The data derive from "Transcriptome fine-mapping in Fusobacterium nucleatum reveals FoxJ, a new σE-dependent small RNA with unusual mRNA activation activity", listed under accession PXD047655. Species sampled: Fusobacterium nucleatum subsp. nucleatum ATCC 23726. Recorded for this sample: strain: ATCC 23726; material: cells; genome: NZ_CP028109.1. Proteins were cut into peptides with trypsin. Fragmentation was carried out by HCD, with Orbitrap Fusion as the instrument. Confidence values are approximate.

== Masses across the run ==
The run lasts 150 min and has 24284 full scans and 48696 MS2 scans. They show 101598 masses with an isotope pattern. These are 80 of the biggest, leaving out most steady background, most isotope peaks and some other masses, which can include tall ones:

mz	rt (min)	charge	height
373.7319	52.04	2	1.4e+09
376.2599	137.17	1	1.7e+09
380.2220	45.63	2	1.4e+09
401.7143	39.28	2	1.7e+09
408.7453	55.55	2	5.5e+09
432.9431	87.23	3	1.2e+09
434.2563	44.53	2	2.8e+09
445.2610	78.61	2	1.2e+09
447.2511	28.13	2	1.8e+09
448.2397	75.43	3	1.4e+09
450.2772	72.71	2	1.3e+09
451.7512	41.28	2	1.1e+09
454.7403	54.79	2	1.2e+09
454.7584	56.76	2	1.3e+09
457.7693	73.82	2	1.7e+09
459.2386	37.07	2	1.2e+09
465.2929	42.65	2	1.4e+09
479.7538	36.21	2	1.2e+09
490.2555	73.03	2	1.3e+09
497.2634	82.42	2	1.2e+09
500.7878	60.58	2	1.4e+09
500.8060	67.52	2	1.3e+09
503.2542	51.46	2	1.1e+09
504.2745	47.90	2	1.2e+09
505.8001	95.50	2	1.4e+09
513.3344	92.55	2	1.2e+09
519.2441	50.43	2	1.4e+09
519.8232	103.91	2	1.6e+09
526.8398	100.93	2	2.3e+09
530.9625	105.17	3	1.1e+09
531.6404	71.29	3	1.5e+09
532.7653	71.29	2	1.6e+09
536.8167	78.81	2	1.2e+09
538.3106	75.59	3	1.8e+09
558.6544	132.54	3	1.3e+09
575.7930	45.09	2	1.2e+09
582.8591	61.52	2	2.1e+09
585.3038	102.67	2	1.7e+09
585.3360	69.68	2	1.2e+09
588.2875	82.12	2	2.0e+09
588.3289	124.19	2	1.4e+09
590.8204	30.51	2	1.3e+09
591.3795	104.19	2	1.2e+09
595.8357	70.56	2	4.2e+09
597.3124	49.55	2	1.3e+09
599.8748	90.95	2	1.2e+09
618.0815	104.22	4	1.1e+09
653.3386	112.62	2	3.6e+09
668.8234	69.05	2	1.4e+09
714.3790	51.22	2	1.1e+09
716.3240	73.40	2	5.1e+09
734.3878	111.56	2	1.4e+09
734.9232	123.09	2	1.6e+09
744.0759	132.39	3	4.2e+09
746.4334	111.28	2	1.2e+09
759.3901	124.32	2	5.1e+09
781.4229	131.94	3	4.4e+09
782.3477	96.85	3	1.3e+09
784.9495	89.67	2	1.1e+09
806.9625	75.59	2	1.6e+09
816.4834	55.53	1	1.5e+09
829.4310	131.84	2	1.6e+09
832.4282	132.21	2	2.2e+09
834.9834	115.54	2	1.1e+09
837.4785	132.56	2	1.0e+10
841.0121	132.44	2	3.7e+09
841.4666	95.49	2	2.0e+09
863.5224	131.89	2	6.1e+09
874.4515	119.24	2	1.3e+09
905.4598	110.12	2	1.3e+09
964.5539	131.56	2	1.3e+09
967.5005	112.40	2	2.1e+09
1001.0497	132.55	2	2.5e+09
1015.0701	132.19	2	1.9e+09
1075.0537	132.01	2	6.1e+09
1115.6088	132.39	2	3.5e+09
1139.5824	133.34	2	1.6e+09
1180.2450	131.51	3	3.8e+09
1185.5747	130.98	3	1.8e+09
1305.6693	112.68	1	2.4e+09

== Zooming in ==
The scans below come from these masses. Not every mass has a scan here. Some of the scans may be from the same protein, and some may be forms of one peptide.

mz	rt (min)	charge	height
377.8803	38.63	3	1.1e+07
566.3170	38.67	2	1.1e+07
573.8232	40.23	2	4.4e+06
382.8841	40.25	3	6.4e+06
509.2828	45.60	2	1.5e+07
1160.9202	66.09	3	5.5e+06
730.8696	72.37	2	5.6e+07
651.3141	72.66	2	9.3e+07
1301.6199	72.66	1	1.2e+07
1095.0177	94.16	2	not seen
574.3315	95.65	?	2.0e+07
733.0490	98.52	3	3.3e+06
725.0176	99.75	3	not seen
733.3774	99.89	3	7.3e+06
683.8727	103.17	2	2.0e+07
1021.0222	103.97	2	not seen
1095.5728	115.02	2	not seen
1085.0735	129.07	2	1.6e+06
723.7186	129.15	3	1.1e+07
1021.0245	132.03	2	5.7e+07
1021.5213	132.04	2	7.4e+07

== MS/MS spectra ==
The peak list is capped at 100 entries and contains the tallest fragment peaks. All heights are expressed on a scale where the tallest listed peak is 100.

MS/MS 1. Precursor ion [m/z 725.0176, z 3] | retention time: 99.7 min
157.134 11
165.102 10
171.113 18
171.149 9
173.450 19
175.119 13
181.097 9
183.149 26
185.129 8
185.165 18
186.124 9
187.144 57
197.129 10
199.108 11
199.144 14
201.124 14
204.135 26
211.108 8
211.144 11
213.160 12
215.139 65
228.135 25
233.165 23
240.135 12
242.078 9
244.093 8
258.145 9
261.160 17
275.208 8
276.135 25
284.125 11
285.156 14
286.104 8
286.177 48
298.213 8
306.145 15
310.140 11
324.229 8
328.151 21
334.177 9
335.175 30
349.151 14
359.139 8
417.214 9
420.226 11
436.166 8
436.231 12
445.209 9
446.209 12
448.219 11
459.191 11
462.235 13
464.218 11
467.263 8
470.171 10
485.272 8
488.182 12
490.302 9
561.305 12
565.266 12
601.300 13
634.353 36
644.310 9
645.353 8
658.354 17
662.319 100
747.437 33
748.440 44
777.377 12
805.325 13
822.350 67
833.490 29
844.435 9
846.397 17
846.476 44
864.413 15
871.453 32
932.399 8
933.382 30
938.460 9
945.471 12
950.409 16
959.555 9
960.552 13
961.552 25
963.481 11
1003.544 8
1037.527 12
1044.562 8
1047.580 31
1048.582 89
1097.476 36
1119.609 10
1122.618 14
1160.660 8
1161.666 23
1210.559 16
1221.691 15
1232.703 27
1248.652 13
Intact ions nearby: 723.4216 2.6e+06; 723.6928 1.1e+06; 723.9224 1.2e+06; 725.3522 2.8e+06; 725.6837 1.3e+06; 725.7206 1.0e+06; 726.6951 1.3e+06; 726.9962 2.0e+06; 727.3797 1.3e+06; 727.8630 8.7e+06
Fragment matches: [(186.124, "y2-H2O"), (204.135, "y2"), (211.108, "b2-NH3"), (228.135, "b2"), (285.156, "b3"), (310.140, "PTE-H2O internal"), (328.151, "PTE internal"), (334.177, "GYL internal"), (335.175, "y3"), (349.151, "QGY internal"), (359.139, "C[+57.0215]PT internal"), (420.226, "a4"), (436.166, "FQC[+57.0215] internal"), (446.209, "y4-H2O"), (448.219, "b4"), (459.191, "PTEM internal"), (462.235, "QGYL internal"), (464.218, "y4"), (488.182, "C[+57.0215]PTE internal"), (561.305, "b5"), (565.266, "y5"), (644.310, "y6-H2O"), (662.319, "y6"), (777.377, "b7"), (805.325, "y7-NH3"), (822.350, "y7"), (846.397, "b8-H2O"), (864.413, "b8"), (932.399, "y8-H2O"), (933.382, "y8-NH3"), (945.471, "b9-H2O"), (950.409, "y8"), (963.481, "b9"), (1097.476, "y9"), (1210.559, "y10")]
Best candidate: VQGYLTDSVIFQC[+57.0215]PTEMGK, confident

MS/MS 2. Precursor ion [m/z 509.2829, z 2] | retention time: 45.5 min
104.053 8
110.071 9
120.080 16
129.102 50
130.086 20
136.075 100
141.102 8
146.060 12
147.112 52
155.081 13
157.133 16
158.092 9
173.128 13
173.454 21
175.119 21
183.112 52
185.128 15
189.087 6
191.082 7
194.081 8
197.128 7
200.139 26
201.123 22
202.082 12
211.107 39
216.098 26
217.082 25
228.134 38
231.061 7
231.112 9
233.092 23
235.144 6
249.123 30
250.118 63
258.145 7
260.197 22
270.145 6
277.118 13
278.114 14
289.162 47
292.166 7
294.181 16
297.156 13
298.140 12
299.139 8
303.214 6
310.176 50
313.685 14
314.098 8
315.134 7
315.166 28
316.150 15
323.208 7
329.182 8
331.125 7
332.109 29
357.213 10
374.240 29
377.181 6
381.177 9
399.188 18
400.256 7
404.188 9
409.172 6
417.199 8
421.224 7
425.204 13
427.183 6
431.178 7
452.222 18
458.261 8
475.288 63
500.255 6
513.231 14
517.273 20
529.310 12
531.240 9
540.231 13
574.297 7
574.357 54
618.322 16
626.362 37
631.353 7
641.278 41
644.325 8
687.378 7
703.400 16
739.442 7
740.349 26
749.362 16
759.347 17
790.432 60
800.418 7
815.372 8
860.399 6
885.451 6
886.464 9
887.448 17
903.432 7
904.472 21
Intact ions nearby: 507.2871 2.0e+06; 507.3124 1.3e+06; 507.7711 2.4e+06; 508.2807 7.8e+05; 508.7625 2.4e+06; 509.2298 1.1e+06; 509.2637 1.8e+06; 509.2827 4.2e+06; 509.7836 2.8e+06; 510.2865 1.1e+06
Fragment matches: [(129.102, "y1-H2O"), (130.086, "y1-NH3"), (147.112, "y1"), (200.139, "a2"), (211.107, "b2-NH3"), (228.134, "b2"), (260.197, "y2"), (297.156, "b3-H2O"), (298.140, "b3-NH3"), (315.166, "b3"), (316.150, "SEV internal"), (329.182, "TNI internal"), (331.125, "NSE internal"), (357.213, "y3-NH3"), (374.240, "y3"), (417.199, "SEVT internal"), (427.183, "b4-NH3"), (458.261, "y4-NH3"), (475.288, "y4"), (574.357, "y5"), (644.325, "b6"), (703.400, "y6"), (790.432, "y7"), (886.464, "y8-H2O"), (887.448, "y8-NH3"), (904.472, "y8")]
Best candidate: LNSEVTNIK, confident

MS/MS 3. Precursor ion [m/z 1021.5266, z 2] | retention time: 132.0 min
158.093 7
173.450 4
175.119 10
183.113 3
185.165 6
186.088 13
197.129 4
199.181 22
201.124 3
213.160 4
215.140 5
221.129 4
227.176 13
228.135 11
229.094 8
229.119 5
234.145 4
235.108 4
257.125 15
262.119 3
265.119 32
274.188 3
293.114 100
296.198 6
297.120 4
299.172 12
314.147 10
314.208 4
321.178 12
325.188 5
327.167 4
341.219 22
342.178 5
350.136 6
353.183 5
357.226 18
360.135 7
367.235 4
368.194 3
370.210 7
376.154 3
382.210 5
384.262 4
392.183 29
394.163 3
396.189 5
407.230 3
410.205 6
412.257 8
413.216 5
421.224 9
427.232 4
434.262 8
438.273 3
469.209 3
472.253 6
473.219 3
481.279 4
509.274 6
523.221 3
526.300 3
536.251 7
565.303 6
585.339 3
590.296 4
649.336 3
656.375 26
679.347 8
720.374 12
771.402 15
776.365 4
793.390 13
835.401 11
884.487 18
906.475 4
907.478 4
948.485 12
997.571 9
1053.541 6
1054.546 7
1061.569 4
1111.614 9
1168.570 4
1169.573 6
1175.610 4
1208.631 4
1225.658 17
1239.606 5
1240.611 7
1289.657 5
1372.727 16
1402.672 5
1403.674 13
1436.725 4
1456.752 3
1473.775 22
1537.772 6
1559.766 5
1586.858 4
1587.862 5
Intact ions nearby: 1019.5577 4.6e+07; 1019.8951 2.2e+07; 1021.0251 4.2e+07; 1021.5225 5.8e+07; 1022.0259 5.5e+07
Fragment matches: [(199.181, "a2"), (227.176, "b2"), (234.145, "y2"), (321.178, "y3"), (341.219, "b3"), (384.262, "a4"), (412.257, "b4"), (434.262, "y4"), (565.303, "y5"), (679.347, "y6"), (776.365, "y7-NH3"), (793.390, "y7"), (906.475, "y8"), (907.478, "y8 iso1"), (1053.541, "y9"), (1054.546, "y9 iso1"), (1168.570, "y10"), (1169.573, "y10 iso1"), (1239.606, "y11"), (1240.611, "y11 iso1"), (1402.672, "y12"), (1403.674, "y12 iso1")]
Best candidate: LINAAGVYADFINNMLSSK selected as M+1, confident
Probable co-eluting peptide: YEVITFNNLLDAIDM[+15.9949]VR, charge 2, m/z 1021.52; its peaks: y1 175.119, y2 274.188, b2 293.114, b3 392.183, y3 421.224, y4 536.251, y5 649.336, y6 720.374, y7 835.401, y8 948.485, y9 1061.569, y10 1175.610, y11 1289.657, y12 1436.725, y13 1537.772

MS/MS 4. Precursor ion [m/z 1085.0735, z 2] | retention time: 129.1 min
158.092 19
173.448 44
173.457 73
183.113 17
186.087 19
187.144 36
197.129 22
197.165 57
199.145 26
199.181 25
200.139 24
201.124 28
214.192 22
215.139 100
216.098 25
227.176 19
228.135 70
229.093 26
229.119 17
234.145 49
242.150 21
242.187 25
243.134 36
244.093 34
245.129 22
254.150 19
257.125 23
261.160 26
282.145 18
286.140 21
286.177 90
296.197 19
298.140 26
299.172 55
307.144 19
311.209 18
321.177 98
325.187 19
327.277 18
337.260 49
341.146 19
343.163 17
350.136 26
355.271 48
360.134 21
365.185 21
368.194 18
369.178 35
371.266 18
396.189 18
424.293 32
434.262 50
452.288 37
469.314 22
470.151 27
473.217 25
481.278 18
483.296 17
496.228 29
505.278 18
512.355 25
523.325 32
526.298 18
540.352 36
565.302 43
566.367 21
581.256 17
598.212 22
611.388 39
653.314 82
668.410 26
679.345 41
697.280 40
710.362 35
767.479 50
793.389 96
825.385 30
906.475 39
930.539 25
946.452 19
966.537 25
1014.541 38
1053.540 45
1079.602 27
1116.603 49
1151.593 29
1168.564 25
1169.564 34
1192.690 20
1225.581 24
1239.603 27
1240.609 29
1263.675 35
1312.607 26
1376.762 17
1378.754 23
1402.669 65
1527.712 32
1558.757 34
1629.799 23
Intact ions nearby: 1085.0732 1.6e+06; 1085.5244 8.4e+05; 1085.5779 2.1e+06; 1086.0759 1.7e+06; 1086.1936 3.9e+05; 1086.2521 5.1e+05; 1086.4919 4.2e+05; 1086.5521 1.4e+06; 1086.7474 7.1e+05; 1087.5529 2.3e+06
Fragment matches: [(214.192, "a2"), (228.135, "AGV internal"), (234.145, "y2"), (242.187, "b2"), (257.125, "NAA internal"), (299.172, "INA internal"), (321.177, "y3"), (327.277, "a3"), (337.260, "b3-H2O"), (350.136, "YAD internal"), (355.271, "b3"), (360.134, "NNM internal"), (434.262, "y4"), (452.288, "b4-NH3"), (469.314, "b4"), (473.217, "INNM internal"), (512.355, "a5"), (523.325, "b5-NH3"), (540.352, "b5"), (565.302, "y5"), (611.388, "b6"), (668.410, "b7"), (679.345, "y6"), (767.479, "b8"), (793.389, "y7"), (906.475, "y8"), (930.539, "b9"), (1053.540, "y9"), (1116.603, "b11"), (1168.564, "y10"), (1169.564, "y10 iso1"), (1239.603, "y11"), (1240.609, "y11 iso1"), (1263.675, "b12"), (1376.762, "b13"), (1402.669, "y12"), (1558.757, "y14"), (1629.799, "y15")]
Best candidate: KLINAAGVYADFINNMLSSK, confident

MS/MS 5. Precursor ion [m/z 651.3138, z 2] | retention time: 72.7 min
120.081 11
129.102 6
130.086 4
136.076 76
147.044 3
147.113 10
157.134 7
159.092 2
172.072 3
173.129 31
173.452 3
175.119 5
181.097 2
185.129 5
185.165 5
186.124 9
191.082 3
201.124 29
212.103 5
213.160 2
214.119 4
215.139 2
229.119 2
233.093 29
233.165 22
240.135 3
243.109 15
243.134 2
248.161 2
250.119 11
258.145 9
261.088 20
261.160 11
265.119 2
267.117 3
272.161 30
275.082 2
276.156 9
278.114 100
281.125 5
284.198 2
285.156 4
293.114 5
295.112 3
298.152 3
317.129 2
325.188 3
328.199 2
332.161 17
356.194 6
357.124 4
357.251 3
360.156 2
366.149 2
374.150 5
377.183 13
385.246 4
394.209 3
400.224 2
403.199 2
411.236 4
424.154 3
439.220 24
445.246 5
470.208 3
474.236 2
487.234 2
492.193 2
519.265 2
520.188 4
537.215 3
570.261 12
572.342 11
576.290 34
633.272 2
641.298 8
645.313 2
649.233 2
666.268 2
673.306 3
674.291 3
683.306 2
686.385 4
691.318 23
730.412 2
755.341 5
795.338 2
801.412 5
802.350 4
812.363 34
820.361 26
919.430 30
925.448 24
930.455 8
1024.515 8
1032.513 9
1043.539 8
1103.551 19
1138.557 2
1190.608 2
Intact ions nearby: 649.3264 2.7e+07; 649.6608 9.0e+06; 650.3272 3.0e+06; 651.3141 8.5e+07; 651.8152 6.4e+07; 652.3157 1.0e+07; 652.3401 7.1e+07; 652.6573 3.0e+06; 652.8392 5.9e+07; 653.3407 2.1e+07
Fragment matches: [(129.102, "y1-H2O"), (130.086, "y1-NH3"), (136.076, "immonium Y"), (147.113, "y1"), (243.109, "GNA internal"), (250.119, "a2"), (258.145, "y2-H2O"), (261.088, "b2-NH3"), (276.156, "y2"), (278.114, "b2"), (285.156, "LGN internal"), (317.129, "NAM internal"), (356.194, "LGNA internal"), (360.156, "b3-NH3"), (366.149, "AMY internal"), (374.150, "GNAM internal"), (377.183, "b3"), (424.154, "MYE internal"), (439.220, "y3"), (570.261, "y4"), (641.298, "y5"), (755.341, "y6"), (795.338, "y7-NH3"), (812.363, "y7"), (925.448, "y8"), (1024.515, "y9"), (1138.557, "y10")]
Best candidate: YNVLGNAMYEK, confident

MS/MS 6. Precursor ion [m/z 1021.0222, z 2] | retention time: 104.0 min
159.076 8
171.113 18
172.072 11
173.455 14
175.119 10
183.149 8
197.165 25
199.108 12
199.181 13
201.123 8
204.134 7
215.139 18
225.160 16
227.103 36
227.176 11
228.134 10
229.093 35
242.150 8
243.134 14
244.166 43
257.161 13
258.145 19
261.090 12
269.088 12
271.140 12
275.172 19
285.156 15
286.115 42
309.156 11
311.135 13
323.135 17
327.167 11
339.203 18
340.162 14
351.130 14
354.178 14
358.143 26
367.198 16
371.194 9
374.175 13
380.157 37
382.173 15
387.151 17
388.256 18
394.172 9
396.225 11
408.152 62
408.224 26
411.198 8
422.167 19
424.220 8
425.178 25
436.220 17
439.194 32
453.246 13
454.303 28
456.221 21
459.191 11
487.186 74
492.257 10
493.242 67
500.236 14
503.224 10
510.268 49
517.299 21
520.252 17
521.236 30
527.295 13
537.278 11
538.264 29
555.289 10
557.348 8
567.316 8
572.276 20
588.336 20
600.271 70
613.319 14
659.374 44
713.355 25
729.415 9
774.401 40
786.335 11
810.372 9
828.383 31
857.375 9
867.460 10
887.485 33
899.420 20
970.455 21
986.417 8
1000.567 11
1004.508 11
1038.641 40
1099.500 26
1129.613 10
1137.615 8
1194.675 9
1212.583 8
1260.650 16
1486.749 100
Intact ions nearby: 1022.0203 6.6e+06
Fragment matches: [(171.113, "b2"), (257.161, "a3"), (258.145, "y2-NH3"), (271.140, "NGV internal"), (275.172, "y2"), (285.156, "b3"), (286.115, "NNG internal"), (358.143, "PEM internal"), (371.194, "EIQ internal"), (374.175, "MEI internal"), (382.173, "b4-NH3"), (387.151, "DAAE internal"), (388.256, "y3"), (439.194, "b5-NH3"), (456.221, "b5"), (487.186, "PEME internal"), (517.299, "y4"), (527.295, "a6"), (537.278, "b6-H2O"), (538.264, "b6-NH3"), (555.289, "b6"), (588.336, "y5"), (600.271, "PEMEI internal"), (659.374, "y6"), (713.355, "PEMEII internal"), (774.401, "y7"), (887.485, "y8"), (1000.567, "y9"), (1129.613, "y10"), (1260.650, "y11"), (1486.749, "y13")]
Best candidate: GLNNGVPEMEIIDAAEIQK, confident

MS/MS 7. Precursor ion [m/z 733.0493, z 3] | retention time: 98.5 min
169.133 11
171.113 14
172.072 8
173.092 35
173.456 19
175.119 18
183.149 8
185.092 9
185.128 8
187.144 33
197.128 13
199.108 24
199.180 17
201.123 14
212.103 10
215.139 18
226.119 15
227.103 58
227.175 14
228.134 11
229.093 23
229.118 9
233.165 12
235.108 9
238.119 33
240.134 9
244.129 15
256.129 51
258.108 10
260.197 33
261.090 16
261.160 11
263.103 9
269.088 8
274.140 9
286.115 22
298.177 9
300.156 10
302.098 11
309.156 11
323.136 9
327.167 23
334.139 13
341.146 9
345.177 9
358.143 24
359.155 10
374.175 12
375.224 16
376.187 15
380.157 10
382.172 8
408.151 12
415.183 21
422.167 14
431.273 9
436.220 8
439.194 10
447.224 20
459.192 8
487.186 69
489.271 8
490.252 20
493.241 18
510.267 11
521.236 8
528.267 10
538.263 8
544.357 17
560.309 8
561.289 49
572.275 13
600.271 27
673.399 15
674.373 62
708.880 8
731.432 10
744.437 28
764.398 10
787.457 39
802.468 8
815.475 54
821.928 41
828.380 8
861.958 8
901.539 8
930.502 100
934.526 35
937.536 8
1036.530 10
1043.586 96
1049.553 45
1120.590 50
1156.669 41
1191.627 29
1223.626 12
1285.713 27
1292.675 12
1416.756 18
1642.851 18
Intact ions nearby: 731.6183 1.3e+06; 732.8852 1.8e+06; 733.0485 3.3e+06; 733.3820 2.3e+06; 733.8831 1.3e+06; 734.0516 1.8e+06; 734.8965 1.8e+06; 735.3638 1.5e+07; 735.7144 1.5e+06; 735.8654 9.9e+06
Against scan 6, this peptide measures about 156.10 Da heavier. The peaks in common include scan 6's b2. Moved by the same mass: that scan's y2 to 431.273 (y3 here), y3 to 544.357 (y4 here), y4 to 673.399 (y5 here), y5 to 744.437 (y6 here), y6 to 815.475 (y7 here).
Fragment matches: [(171.113, "b2"), (175.119, "y1"), (258.108, "DAA internal"), (286.115, "NNG internal"), (300.156, "IDA internal"), (358.143, "PEM internal"), (374.175, "MEI internal"), (382.172, "b4-NH3"), (431.273, "y3"), (439.194, "b5-NH3"), (487.186, "PEME internal"), (538.263, "b6-NH3"), (544.357, "y4"), (600.271, "PEMEI internal"), (673.399, "y5"), (708.880, "y12²⁺"), (744.437, "y6"), (764.398, "y13-H2O²⁺"), (815.475, "y7"), (821.928, "y14²⁺"), (930.502, "y8"), (1043.586, "y9"), (1156.669, "y10"), (1285.713, "y11"), (1416.756, "y12"), (1642.851, "y14")]
Best candidate: GLNNGVPEMEIIDAAEIQKR, confident

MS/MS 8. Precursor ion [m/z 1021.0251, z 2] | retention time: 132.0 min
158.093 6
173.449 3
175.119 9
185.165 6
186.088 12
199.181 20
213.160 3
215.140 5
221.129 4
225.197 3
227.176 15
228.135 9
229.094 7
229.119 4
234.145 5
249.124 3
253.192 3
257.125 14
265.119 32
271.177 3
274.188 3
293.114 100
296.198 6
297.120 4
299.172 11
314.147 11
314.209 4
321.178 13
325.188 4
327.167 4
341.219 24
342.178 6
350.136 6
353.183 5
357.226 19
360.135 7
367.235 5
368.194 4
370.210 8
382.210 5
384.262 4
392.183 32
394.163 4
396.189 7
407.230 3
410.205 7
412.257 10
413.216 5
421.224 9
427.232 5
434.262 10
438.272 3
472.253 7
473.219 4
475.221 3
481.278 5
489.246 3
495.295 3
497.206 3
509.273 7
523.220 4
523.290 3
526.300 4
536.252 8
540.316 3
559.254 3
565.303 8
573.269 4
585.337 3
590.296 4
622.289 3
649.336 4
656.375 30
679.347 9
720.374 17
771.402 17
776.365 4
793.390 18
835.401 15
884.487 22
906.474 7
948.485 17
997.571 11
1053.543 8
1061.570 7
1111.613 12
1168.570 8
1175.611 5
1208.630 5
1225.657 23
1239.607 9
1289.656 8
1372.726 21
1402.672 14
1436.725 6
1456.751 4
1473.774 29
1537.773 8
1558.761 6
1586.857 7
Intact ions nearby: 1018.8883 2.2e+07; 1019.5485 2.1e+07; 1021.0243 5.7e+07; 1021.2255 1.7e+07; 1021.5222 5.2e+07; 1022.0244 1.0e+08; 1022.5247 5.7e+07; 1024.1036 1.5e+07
Relative to scan 4, this peptide measures about 128.10 Da lighter. Shared peaks include scan 4's y6, y7, y8, y9, y10, y11, y12 and y14. Shifted by that mass: that scan's b3 to 227.176 (b2 here), b4 to 341.219 (b3 here), b5 to 412.257 (b4 here), b7 to 540.316 (b6 here).
Fragment matches: [(199.181, "a2"), (227.176, "b2"), (228.135, "AGV internal"), (234.145, "y2"), (257.125, "NAA internal"), (299.172, "INA internal"), (314.147, "NAAG internal"), (321.178, "y3"), (341.219, "b3"), (342.178, "INN internal"), (350.136, "YAD internal"), (360.135, "NNM internal"), (370.210, "INAA internal"), (384.262, "a4"), (412.257, "b4"), (434.262, "y4"), (473.219, "INNM internal"), (489.246, "FINN internal"), (497.206, "YADF internal"), (523.290, "b6-NH3"), (540.316, "b6"), (565.303, "y5"), (679.347, "y6"), (776.365, "y7-NH3"), (793.390, "y7"), (906.474, "y8"), (1053.543, "y9"), (1168.570, "y10"), (1239.607, "y11"), (1402.672, "y12"), (1558.761, "y14")]
Best candidate: LINAAGVYADFINNMLSSK, confident

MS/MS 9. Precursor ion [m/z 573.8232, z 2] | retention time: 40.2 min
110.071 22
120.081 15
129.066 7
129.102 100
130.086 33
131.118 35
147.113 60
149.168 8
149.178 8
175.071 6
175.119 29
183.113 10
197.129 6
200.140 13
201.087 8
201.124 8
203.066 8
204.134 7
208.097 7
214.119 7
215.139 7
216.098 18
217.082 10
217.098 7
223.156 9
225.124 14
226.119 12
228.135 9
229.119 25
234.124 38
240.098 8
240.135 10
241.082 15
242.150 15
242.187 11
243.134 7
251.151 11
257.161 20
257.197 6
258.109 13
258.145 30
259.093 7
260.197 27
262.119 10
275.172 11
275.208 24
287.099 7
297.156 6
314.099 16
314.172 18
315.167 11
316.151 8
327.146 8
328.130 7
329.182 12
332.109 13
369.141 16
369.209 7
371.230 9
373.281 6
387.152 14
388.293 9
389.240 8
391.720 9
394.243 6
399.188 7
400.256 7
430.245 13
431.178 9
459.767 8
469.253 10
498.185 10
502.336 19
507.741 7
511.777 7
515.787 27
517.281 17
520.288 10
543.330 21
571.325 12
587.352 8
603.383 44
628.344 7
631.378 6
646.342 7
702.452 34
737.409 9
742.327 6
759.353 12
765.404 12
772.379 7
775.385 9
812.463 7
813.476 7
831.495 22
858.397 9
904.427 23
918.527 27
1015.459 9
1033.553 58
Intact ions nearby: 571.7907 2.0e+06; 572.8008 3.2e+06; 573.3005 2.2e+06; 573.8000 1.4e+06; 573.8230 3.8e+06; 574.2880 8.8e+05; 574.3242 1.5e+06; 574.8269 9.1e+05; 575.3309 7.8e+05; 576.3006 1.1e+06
Fragment matches: [(129.102, "y1-H2O"), (130.086, "y1-NH3"), (147.113, "y1"), (201.124, "a2"), (229.119, "b2"), (257.197, "y2-H2O"), (275.208, "y2"), (297.156, "VTN-H2O internal"), (314.099, "N[+0.9840]SE-H2O internal"), (315.167, "VTN internal"), (316.151, "b3"), (329.182, "TNI internal"), (332.109, "N[+0.9840]SE internal"), (388.293, "y3"), (431.178, "N[+0.9840]SEV internal"), (459.767, "y8²⁺"), (502.336, "y4"), (517.281, "y9²⁺"), (603.383, "y5"), (702.452, "y6"), (742.327, "b7-NH3"), (759.353, "b7"), (813.476, "y7-H2O"), (831.495, "y7"), (918.527, "y8"), (1033.553, "y9")]
Best candidate: LN[+0.9840]SEVTNIKK, confident

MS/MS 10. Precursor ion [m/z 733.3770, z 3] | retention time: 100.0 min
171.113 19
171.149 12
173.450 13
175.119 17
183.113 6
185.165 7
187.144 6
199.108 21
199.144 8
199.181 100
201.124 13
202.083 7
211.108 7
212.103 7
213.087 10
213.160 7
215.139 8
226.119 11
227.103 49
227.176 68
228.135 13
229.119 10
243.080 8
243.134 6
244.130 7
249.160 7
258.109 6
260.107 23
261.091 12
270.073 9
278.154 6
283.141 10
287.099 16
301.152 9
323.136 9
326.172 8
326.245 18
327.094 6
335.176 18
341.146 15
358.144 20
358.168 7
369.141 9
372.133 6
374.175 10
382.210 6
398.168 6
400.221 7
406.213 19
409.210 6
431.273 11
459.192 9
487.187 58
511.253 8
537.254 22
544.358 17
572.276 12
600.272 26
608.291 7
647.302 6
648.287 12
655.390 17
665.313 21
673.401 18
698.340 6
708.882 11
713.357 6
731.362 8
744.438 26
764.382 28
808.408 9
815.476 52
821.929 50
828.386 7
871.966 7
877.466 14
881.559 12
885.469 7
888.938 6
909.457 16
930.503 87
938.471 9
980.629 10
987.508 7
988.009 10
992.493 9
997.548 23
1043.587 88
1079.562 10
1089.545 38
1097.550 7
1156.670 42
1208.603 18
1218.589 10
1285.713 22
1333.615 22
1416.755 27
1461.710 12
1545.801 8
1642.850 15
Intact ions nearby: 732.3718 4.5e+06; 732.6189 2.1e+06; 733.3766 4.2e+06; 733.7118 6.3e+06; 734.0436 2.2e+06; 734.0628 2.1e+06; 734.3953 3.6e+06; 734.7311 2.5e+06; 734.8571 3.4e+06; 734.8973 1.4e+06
Against scan 7, the neutral mass is about 0.98 Da heavier. Recurring here: scan 7's y8, y9, y10, y11, y12, y12²⁺, y14 and y14²⁺.
Fragment matches: [(171.113, "b2"), (175.119, "y1"), (258.109, "DAA internal"), (287.099, "NN[+0.9840]G internal"), (326.172, "VPE internal"), (358.144, "PEM internal"), (374.175, "MEI internal"), (431.273, "y3"), (487.187, "PEME internal"), (544.358, "y4"), (600.272, "PEMEI internal"), (655.390, "y5-H2O"), (673.401, "y5"), (708.882, "y12²⁺"), (713.357, "PEMEII internal"), (744.438, "y6"), (815.476, "y7"), (821.929, "y14²⁺"), (930.503, "y8"), (1043.587, "y9"), (1156.670, "y10"), (1285.713, "y11"), (1416.755, "y12"), (1545.801, "y13"), (1642.850, "y14")]
Best candidate: GLNN[+0.9840]GVPEMEIIDAAEIQKR, leaning; or GLN[+0.9840]NGVPEMEIIDAAEIQKR, doubtful

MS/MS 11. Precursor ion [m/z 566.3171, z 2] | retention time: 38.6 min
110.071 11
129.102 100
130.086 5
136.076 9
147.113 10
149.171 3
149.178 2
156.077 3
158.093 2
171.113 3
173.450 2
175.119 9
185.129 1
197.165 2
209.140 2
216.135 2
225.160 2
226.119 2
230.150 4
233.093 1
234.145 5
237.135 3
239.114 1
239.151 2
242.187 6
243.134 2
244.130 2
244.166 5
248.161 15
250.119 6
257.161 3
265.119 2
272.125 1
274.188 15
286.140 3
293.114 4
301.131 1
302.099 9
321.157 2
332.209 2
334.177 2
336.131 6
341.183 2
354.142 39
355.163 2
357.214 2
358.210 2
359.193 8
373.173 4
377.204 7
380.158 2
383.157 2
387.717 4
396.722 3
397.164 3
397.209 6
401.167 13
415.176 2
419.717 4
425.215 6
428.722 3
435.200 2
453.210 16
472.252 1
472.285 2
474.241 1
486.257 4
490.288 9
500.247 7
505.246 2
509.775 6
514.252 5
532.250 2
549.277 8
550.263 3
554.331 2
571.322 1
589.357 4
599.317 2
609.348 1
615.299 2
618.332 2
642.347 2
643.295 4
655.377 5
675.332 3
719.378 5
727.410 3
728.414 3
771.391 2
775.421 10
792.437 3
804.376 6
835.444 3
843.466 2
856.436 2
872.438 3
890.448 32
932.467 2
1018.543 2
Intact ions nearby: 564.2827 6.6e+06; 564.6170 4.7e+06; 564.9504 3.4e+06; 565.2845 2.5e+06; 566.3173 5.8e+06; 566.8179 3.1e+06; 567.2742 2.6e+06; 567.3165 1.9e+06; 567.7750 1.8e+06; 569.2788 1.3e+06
Fragment matches: [(129.102, "y1-H2O"), (130.086, "y1-NH3"), (147.113, "y1"), (225.160, "b2-NH3"), (230.150, "y2-H2O"), (242.187, "b2"), (248.161, "y2"), (286.140, "GEV internal"), (302.099, "N[+0.9840]GE internal"), (357.214, "b3"), (359.193, "y3-H2O"), (377.204, "y3"), (397.209, "b4-NH3"), (401.167, "N[+0.9840]GEV internal"), (490.288, "y4"), (509.775, "y9²⁺"), (589.357, "y5"), (642.347, "b6"), (775.421, "y7"), (872.438, "y8-H2O"), (890.448, "y8"), (1018.543, "y9")]
Best candidate: LKN[+0.9840]GEVIETK, confident

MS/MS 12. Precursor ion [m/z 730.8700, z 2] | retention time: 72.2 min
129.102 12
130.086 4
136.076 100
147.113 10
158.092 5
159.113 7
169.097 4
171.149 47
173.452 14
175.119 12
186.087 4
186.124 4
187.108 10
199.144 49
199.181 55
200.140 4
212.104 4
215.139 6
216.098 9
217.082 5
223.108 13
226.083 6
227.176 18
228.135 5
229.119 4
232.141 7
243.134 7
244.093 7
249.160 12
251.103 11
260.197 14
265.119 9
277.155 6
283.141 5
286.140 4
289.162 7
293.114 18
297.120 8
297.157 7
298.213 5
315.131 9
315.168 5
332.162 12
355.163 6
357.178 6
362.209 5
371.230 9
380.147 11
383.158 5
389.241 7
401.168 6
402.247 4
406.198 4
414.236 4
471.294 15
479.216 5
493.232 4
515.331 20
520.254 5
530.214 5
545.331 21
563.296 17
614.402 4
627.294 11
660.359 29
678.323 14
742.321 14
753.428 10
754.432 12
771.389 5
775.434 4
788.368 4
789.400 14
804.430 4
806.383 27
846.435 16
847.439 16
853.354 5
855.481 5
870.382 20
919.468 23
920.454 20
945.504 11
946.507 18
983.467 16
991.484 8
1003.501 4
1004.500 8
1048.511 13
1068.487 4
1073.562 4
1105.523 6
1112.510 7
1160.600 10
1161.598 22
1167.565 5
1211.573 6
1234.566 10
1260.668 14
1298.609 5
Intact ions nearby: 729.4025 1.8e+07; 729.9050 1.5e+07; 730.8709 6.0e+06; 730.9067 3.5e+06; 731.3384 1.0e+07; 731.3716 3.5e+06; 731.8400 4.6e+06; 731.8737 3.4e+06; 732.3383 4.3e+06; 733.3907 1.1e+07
Fragment matches: [(129.102, "y1-H2O"), (130.086, "y1-NH3"), (147.113, "y1"), (199.181, "a2"), (227.176, "b2"), (260.197, "y2"), (286.140, "GVE internal"), (297.120, "ENA-H2O internal"), (315.131, "ENA internal"), (357.178, "IEN internal"), (371.230, "y3-H2O"), (389.241, "y3"), (401.168, "EN[+0.9840]GV internal"), (545.331, "y5"), (660.359, "y6"), (771.389, "y7-H2O"), (789.400, "y7"), (991.484, "y9"), (1105.523, "y10"), (1234.566, "y11")]
Best candidate: LIENAMEN[+0.9840]GVELK, confident

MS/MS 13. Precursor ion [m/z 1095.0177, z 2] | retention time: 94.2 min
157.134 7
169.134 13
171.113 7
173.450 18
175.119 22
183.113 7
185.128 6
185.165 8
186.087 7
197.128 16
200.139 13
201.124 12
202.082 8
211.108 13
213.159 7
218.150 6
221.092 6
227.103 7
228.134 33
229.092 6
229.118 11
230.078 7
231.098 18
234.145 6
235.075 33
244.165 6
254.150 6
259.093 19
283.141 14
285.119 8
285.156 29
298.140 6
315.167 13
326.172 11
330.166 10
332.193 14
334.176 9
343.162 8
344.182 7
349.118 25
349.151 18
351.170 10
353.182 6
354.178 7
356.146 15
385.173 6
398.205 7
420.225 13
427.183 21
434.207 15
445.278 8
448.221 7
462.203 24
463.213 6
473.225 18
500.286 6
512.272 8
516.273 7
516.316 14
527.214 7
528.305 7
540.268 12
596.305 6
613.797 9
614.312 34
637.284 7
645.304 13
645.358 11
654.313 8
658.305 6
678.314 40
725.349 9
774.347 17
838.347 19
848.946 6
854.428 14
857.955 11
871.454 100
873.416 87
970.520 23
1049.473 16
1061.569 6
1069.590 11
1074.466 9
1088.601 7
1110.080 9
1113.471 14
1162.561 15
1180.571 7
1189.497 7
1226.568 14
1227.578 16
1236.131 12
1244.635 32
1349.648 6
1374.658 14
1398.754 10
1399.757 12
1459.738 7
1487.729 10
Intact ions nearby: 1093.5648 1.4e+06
Relative to scan 1, this peptide measures about 15.99 Da heavier. Shared peaks include that scan's b2, b3 and b4. Moved by the same mass: scan 1's y3 to 351.170, y6 to 678.314, y7 to 838.347, y9 to 1113.471.
Fragment matches: [(200.139, "a2"), (211.108, "b2-NH3"), (228.134, "b2"), (285.156, "b3"), (351.170, "y3"), (420.225, "a4"), (448.221, "b4"), (462.203, "y4-H2O"), (614.312, "y6-CH4SO"), (654.313, "y11-H2O²⁺"), (678.314, "y6"), (774.347, "y7-CH4SO"), (838.347, "y7"), (1049.473, "y9-CH4SO"), (1113.471, "y9"), (1162.561, "y10-CH4SO")]
Best candidate: VQGYLTDSVIFQC[+57.0215]PTEM[+15.9949]GK, fairly confident
Probable co-eluting peptide: M[+15.9949]SNINNVTDIVVPEEALNAK, charge 2, m/z 1094.06; its peaks: y2 218.150, b2 235.075, y3 332.193, b3 349.118, y4 445.278, y5 516.316, y6 645.358, y8 871.454, y9 970.520, y10 1069.590, y13 1398.754

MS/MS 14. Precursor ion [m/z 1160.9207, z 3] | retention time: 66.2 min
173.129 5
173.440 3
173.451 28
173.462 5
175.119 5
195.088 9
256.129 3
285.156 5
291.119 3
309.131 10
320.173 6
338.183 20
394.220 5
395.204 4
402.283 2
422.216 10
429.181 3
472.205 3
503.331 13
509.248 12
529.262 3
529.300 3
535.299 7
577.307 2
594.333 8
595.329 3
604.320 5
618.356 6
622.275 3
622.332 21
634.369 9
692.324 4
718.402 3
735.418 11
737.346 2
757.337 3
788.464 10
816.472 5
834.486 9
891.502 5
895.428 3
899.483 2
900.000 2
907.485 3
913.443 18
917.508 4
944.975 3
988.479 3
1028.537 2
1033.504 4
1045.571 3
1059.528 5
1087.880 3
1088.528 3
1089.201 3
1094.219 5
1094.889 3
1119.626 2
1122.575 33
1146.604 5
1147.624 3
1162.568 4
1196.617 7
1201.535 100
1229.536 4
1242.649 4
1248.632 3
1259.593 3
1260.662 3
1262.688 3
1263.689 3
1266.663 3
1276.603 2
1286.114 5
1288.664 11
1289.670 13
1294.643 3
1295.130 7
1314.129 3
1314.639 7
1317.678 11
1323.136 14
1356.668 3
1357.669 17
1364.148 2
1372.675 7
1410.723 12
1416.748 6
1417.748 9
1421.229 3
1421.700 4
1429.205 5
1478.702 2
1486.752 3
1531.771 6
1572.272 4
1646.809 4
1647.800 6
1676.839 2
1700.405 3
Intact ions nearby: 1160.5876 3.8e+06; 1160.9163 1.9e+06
Fragment matches: [(173.129, "a2"), (256.129, "GPT internal"), (285.156, "GNI internal"), (309.131, "HGN internal"), (320.173, "b3-H2O"), (338.183, "b3"), (395.204, "b4"), (402.283, "y3"), (422.216, "HGNI internal"), (472.205, "PTASD internal"), (503.331, "y4"), (509.248, "b5"), (594.333, "a6"), (604.320, "b6-H2O"), (618.356, "y5"), (622.332, "b6"), (735.418, "b7"), (788.464, "y7"), (816.472, "b8-H2O"), (834.486, "b8"), (891.502, "b9"), (917.508, "y8"), (944.975, "y17²⁺"), (1028.537, "y9-NH3"), (1045.571, "y9"), (1146.604, "y10"), (1242.649, "y11-H2O"), (1260.662, "y11"), (1286.114, "y24-NH3²⁺"), (1314.129, "y25-H2O²⁺"), (1314.639, "y25-NH3²⁺"), (1317.678, "y12"), (1323.136, "y25²⁺"), (1364.148, "y26-NH3²⁺"), (1372.675, "y26²⁺"), (1416.748, "y13"), (1417.748, "y13 iso1"), (1429.205, "y27²⁺"), (1531.771, "y14"), (1646.809, "y15"), (1647.800, "y15 iso1")]
Best candidate: TVHGNIIVGPTASDVENKDDVGNTQEGLDTVRK selected as M+2, confident

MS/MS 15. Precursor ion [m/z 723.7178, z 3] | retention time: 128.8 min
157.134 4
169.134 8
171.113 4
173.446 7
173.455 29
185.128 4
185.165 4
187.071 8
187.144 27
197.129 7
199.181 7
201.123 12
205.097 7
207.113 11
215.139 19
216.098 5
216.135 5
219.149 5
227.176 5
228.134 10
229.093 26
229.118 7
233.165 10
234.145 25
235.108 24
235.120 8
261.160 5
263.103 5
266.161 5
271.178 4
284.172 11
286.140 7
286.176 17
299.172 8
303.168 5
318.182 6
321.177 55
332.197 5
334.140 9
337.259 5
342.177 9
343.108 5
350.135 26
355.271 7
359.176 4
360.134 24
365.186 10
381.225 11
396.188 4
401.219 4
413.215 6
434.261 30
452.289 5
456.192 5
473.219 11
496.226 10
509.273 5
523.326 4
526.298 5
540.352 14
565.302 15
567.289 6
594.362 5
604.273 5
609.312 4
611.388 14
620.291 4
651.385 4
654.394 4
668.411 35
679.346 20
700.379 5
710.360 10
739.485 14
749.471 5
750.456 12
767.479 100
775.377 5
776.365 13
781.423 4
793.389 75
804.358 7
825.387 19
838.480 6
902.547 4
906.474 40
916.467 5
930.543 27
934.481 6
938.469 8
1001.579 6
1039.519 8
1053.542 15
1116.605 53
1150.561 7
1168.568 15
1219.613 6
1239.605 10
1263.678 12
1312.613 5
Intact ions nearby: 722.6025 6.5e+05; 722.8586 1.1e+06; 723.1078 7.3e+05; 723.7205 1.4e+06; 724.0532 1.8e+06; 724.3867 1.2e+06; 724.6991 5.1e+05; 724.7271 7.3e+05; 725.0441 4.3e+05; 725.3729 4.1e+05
The same neutral mass as scan 4, at another charge and at about the same time. Shared peaks include scan 4's y4, y5, y6, y7, y8, y9, y10 and y11.
Fragment matches: [(169.134, "b3-H2O²⁺"), (187.071, "AD internal"), (199.181, "LI-CO internal"), (201.123, "LS internal"), (207.113, "YA-CO internal"), (216.135, "y2-H2O"), (227.176, "LI internal"), (228.134, "IN internal"), (229.093, "NN internal"), (233.165, "FI-CO internal"), (234.145, "y2"), (235.108, "YA internal"), (261.160, "FI internal"), (263.103, "DF internal"), (299.172, "INA internal"), (303.168, "y3-H2O"), (321.177, "y3"), (334.140, "ADF internal"), (337.259, "b3-H2O"), (342.177, "INN internal"), (350.135, "YAD internal"), (355.271, "b3"), (359.176, "NML internal"), (360.134, "NNM internal"), (434.261, "y4"), (452.289, "b4-NH3"), (473.219, "INNM internal"), (523.326, "b5-NH3"), (540.352, "b5"), (565.302, "y5"), (594.362, "b6-NH3"), (611.388, "b6"), (651.385, "b7-NH3"), (668.411, "b7"), (679.346, "y6"), (739.485, "a8"), (749.471, "b8-H2O"), (750.456, "b8-NH3"), (767.479, "b8"), (775.377, "y7-H2O"), (776.365, "y7-NH3"), (793.389, "y7"), (902.547, "a9"), (906.474, "y8"), (930.543, "b9"), (1001.579, "b10"), (1053.542, "y9"), (1116.605, "b11"), (1150.561, "y10-H2O"), (1168.568, "y10"), (1239.605, "y11"), (1263.678, "b12")]
Best candidate: KLINAAGVYADFINNMLSSK, confident

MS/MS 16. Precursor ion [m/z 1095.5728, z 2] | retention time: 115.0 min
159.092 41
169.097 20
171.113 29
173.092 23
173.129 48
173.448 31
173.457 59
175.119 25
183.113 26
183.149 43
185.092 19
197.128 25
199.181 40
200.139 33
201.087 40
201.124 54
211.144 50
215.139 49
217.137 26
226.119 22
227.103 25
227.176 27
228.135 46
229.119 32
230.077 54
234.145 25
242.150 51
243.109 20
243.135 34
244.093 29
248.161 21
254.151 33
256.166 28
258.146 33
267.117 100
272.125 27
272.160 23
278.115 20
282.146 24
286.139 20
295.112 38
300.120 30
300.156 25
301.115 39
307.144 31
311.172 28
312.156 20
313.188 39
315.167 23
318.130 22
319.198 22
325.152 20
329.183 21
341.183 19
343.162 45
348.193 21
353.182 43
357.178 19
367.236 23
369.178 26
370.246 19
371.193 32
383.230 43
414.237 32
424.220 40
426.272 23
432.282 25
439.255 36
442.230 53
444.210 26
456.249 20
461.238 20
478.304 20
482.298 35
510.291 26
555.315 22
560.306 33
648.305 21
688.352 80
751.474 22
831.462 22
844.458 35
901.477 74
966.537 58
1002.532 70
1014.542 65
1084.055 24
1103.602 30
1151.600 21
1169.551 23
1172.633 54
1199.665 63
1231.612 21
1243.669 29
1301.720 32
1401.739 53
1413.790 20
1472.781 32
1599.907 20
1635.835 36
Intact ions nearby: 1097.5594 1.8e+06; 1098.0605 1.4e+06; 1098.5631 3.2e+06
Fragment matches: [(159.092, "immonium W"), (173.092, "a2"), (201.087, "b2"), (242.150, "AVA internal"), (248.161, "y2"), (256.166, "AAL internal"), (272.160, "a3"), (282.146, "b3-H2O"), (300.156, "b3"), (313.188, "AVAA internal"), (319.198, "y3"), (329.183, "GITG internal"), (348.193, "ALY internal"), (353.182, "b4-H2O"), (371.193, "b4"), (414.237, "a5"), (424.220, "b5-H2O"), (432.282, "y4"), (442.230, "b5"), (555.315, "b6"), (844.458, "y7"), (901.477, "y8"), (1002.532, "y9"), (1172.633, "y11"), (1243.669, "y12"), (1401.739, "y14"), (1472.781, "y15"), (1635.835, "y16")]
Best candidate: EAVAALYAGTAGITGPWELATK, confident

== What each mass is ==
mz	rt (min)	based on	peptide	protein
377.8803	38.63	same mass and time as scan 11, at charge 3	LKN[+0.9840]GEVIETK	glpO
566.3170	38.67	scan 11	LKN[+0.9840]GEVIETK	glpO
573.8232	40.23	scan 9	LN[+0.9840]SEVTNIKK	glpO
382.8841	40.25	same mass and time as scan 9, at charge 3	LN[+0.9840]SEVTNIKK	glpO
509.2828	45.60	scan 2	LNSEVTNIK	glpO
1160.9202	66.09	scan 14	TVHGNIIVGPTASDVENKDDVGNTQEGLDTVRK selected as M+2	glpO
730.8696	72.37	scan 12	LIENAMEN[+0.9840]GVELK	glpO
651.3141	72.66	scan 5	YNVLGNAMYEK	glpO
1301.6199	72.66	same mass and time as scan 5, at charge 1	YNVLGNAMYEK	glpO
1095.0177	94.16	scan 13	VQGYLTDSVIFQC[+57.0215]PTEM[+15.9949]GK	glpO
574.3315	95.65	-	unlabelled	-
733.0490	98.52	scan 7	GLNNGVPEMEIIDAAEIQKR	glpO
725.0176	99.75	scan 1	VQGYLTDSVIFQC[+57.0215]PTEMGK	glpO
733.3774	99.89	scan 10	GLNN[+0.9840]GVPEMEIIDAAEIQKR (uncertain)	glpO
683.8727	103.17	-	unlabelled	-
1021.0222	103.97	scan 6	GLNNGVPEMEIIDAAEIQK	glpO
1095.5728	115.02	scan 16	EAVAALYAGTAGITGPWELATK	glpO
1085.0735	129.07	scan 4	KLINAAGVYADFINNMLSSK	glpO
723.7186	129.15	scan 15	KLINAAGVYADFINNMLSSK	glpO
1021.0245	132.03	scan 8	LINAAGVYADFINNMLSSK	glpO
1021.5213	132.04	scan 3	LINAAGVYADFINNMLSSK selected as M+1	glpO

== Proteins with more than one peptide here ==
- Scans 1, 2, 3, 4, 5, 6, 7, 8, 9, 10, 11, 12, 13, 14, 15 and 16: 12 peptides of FAD dependent oxidoreductase (glpO, D5RC44). These scans cover residues 85-95, 129-148, 155-199, 208-237, 254-272 and 279-311 of its 498 residues.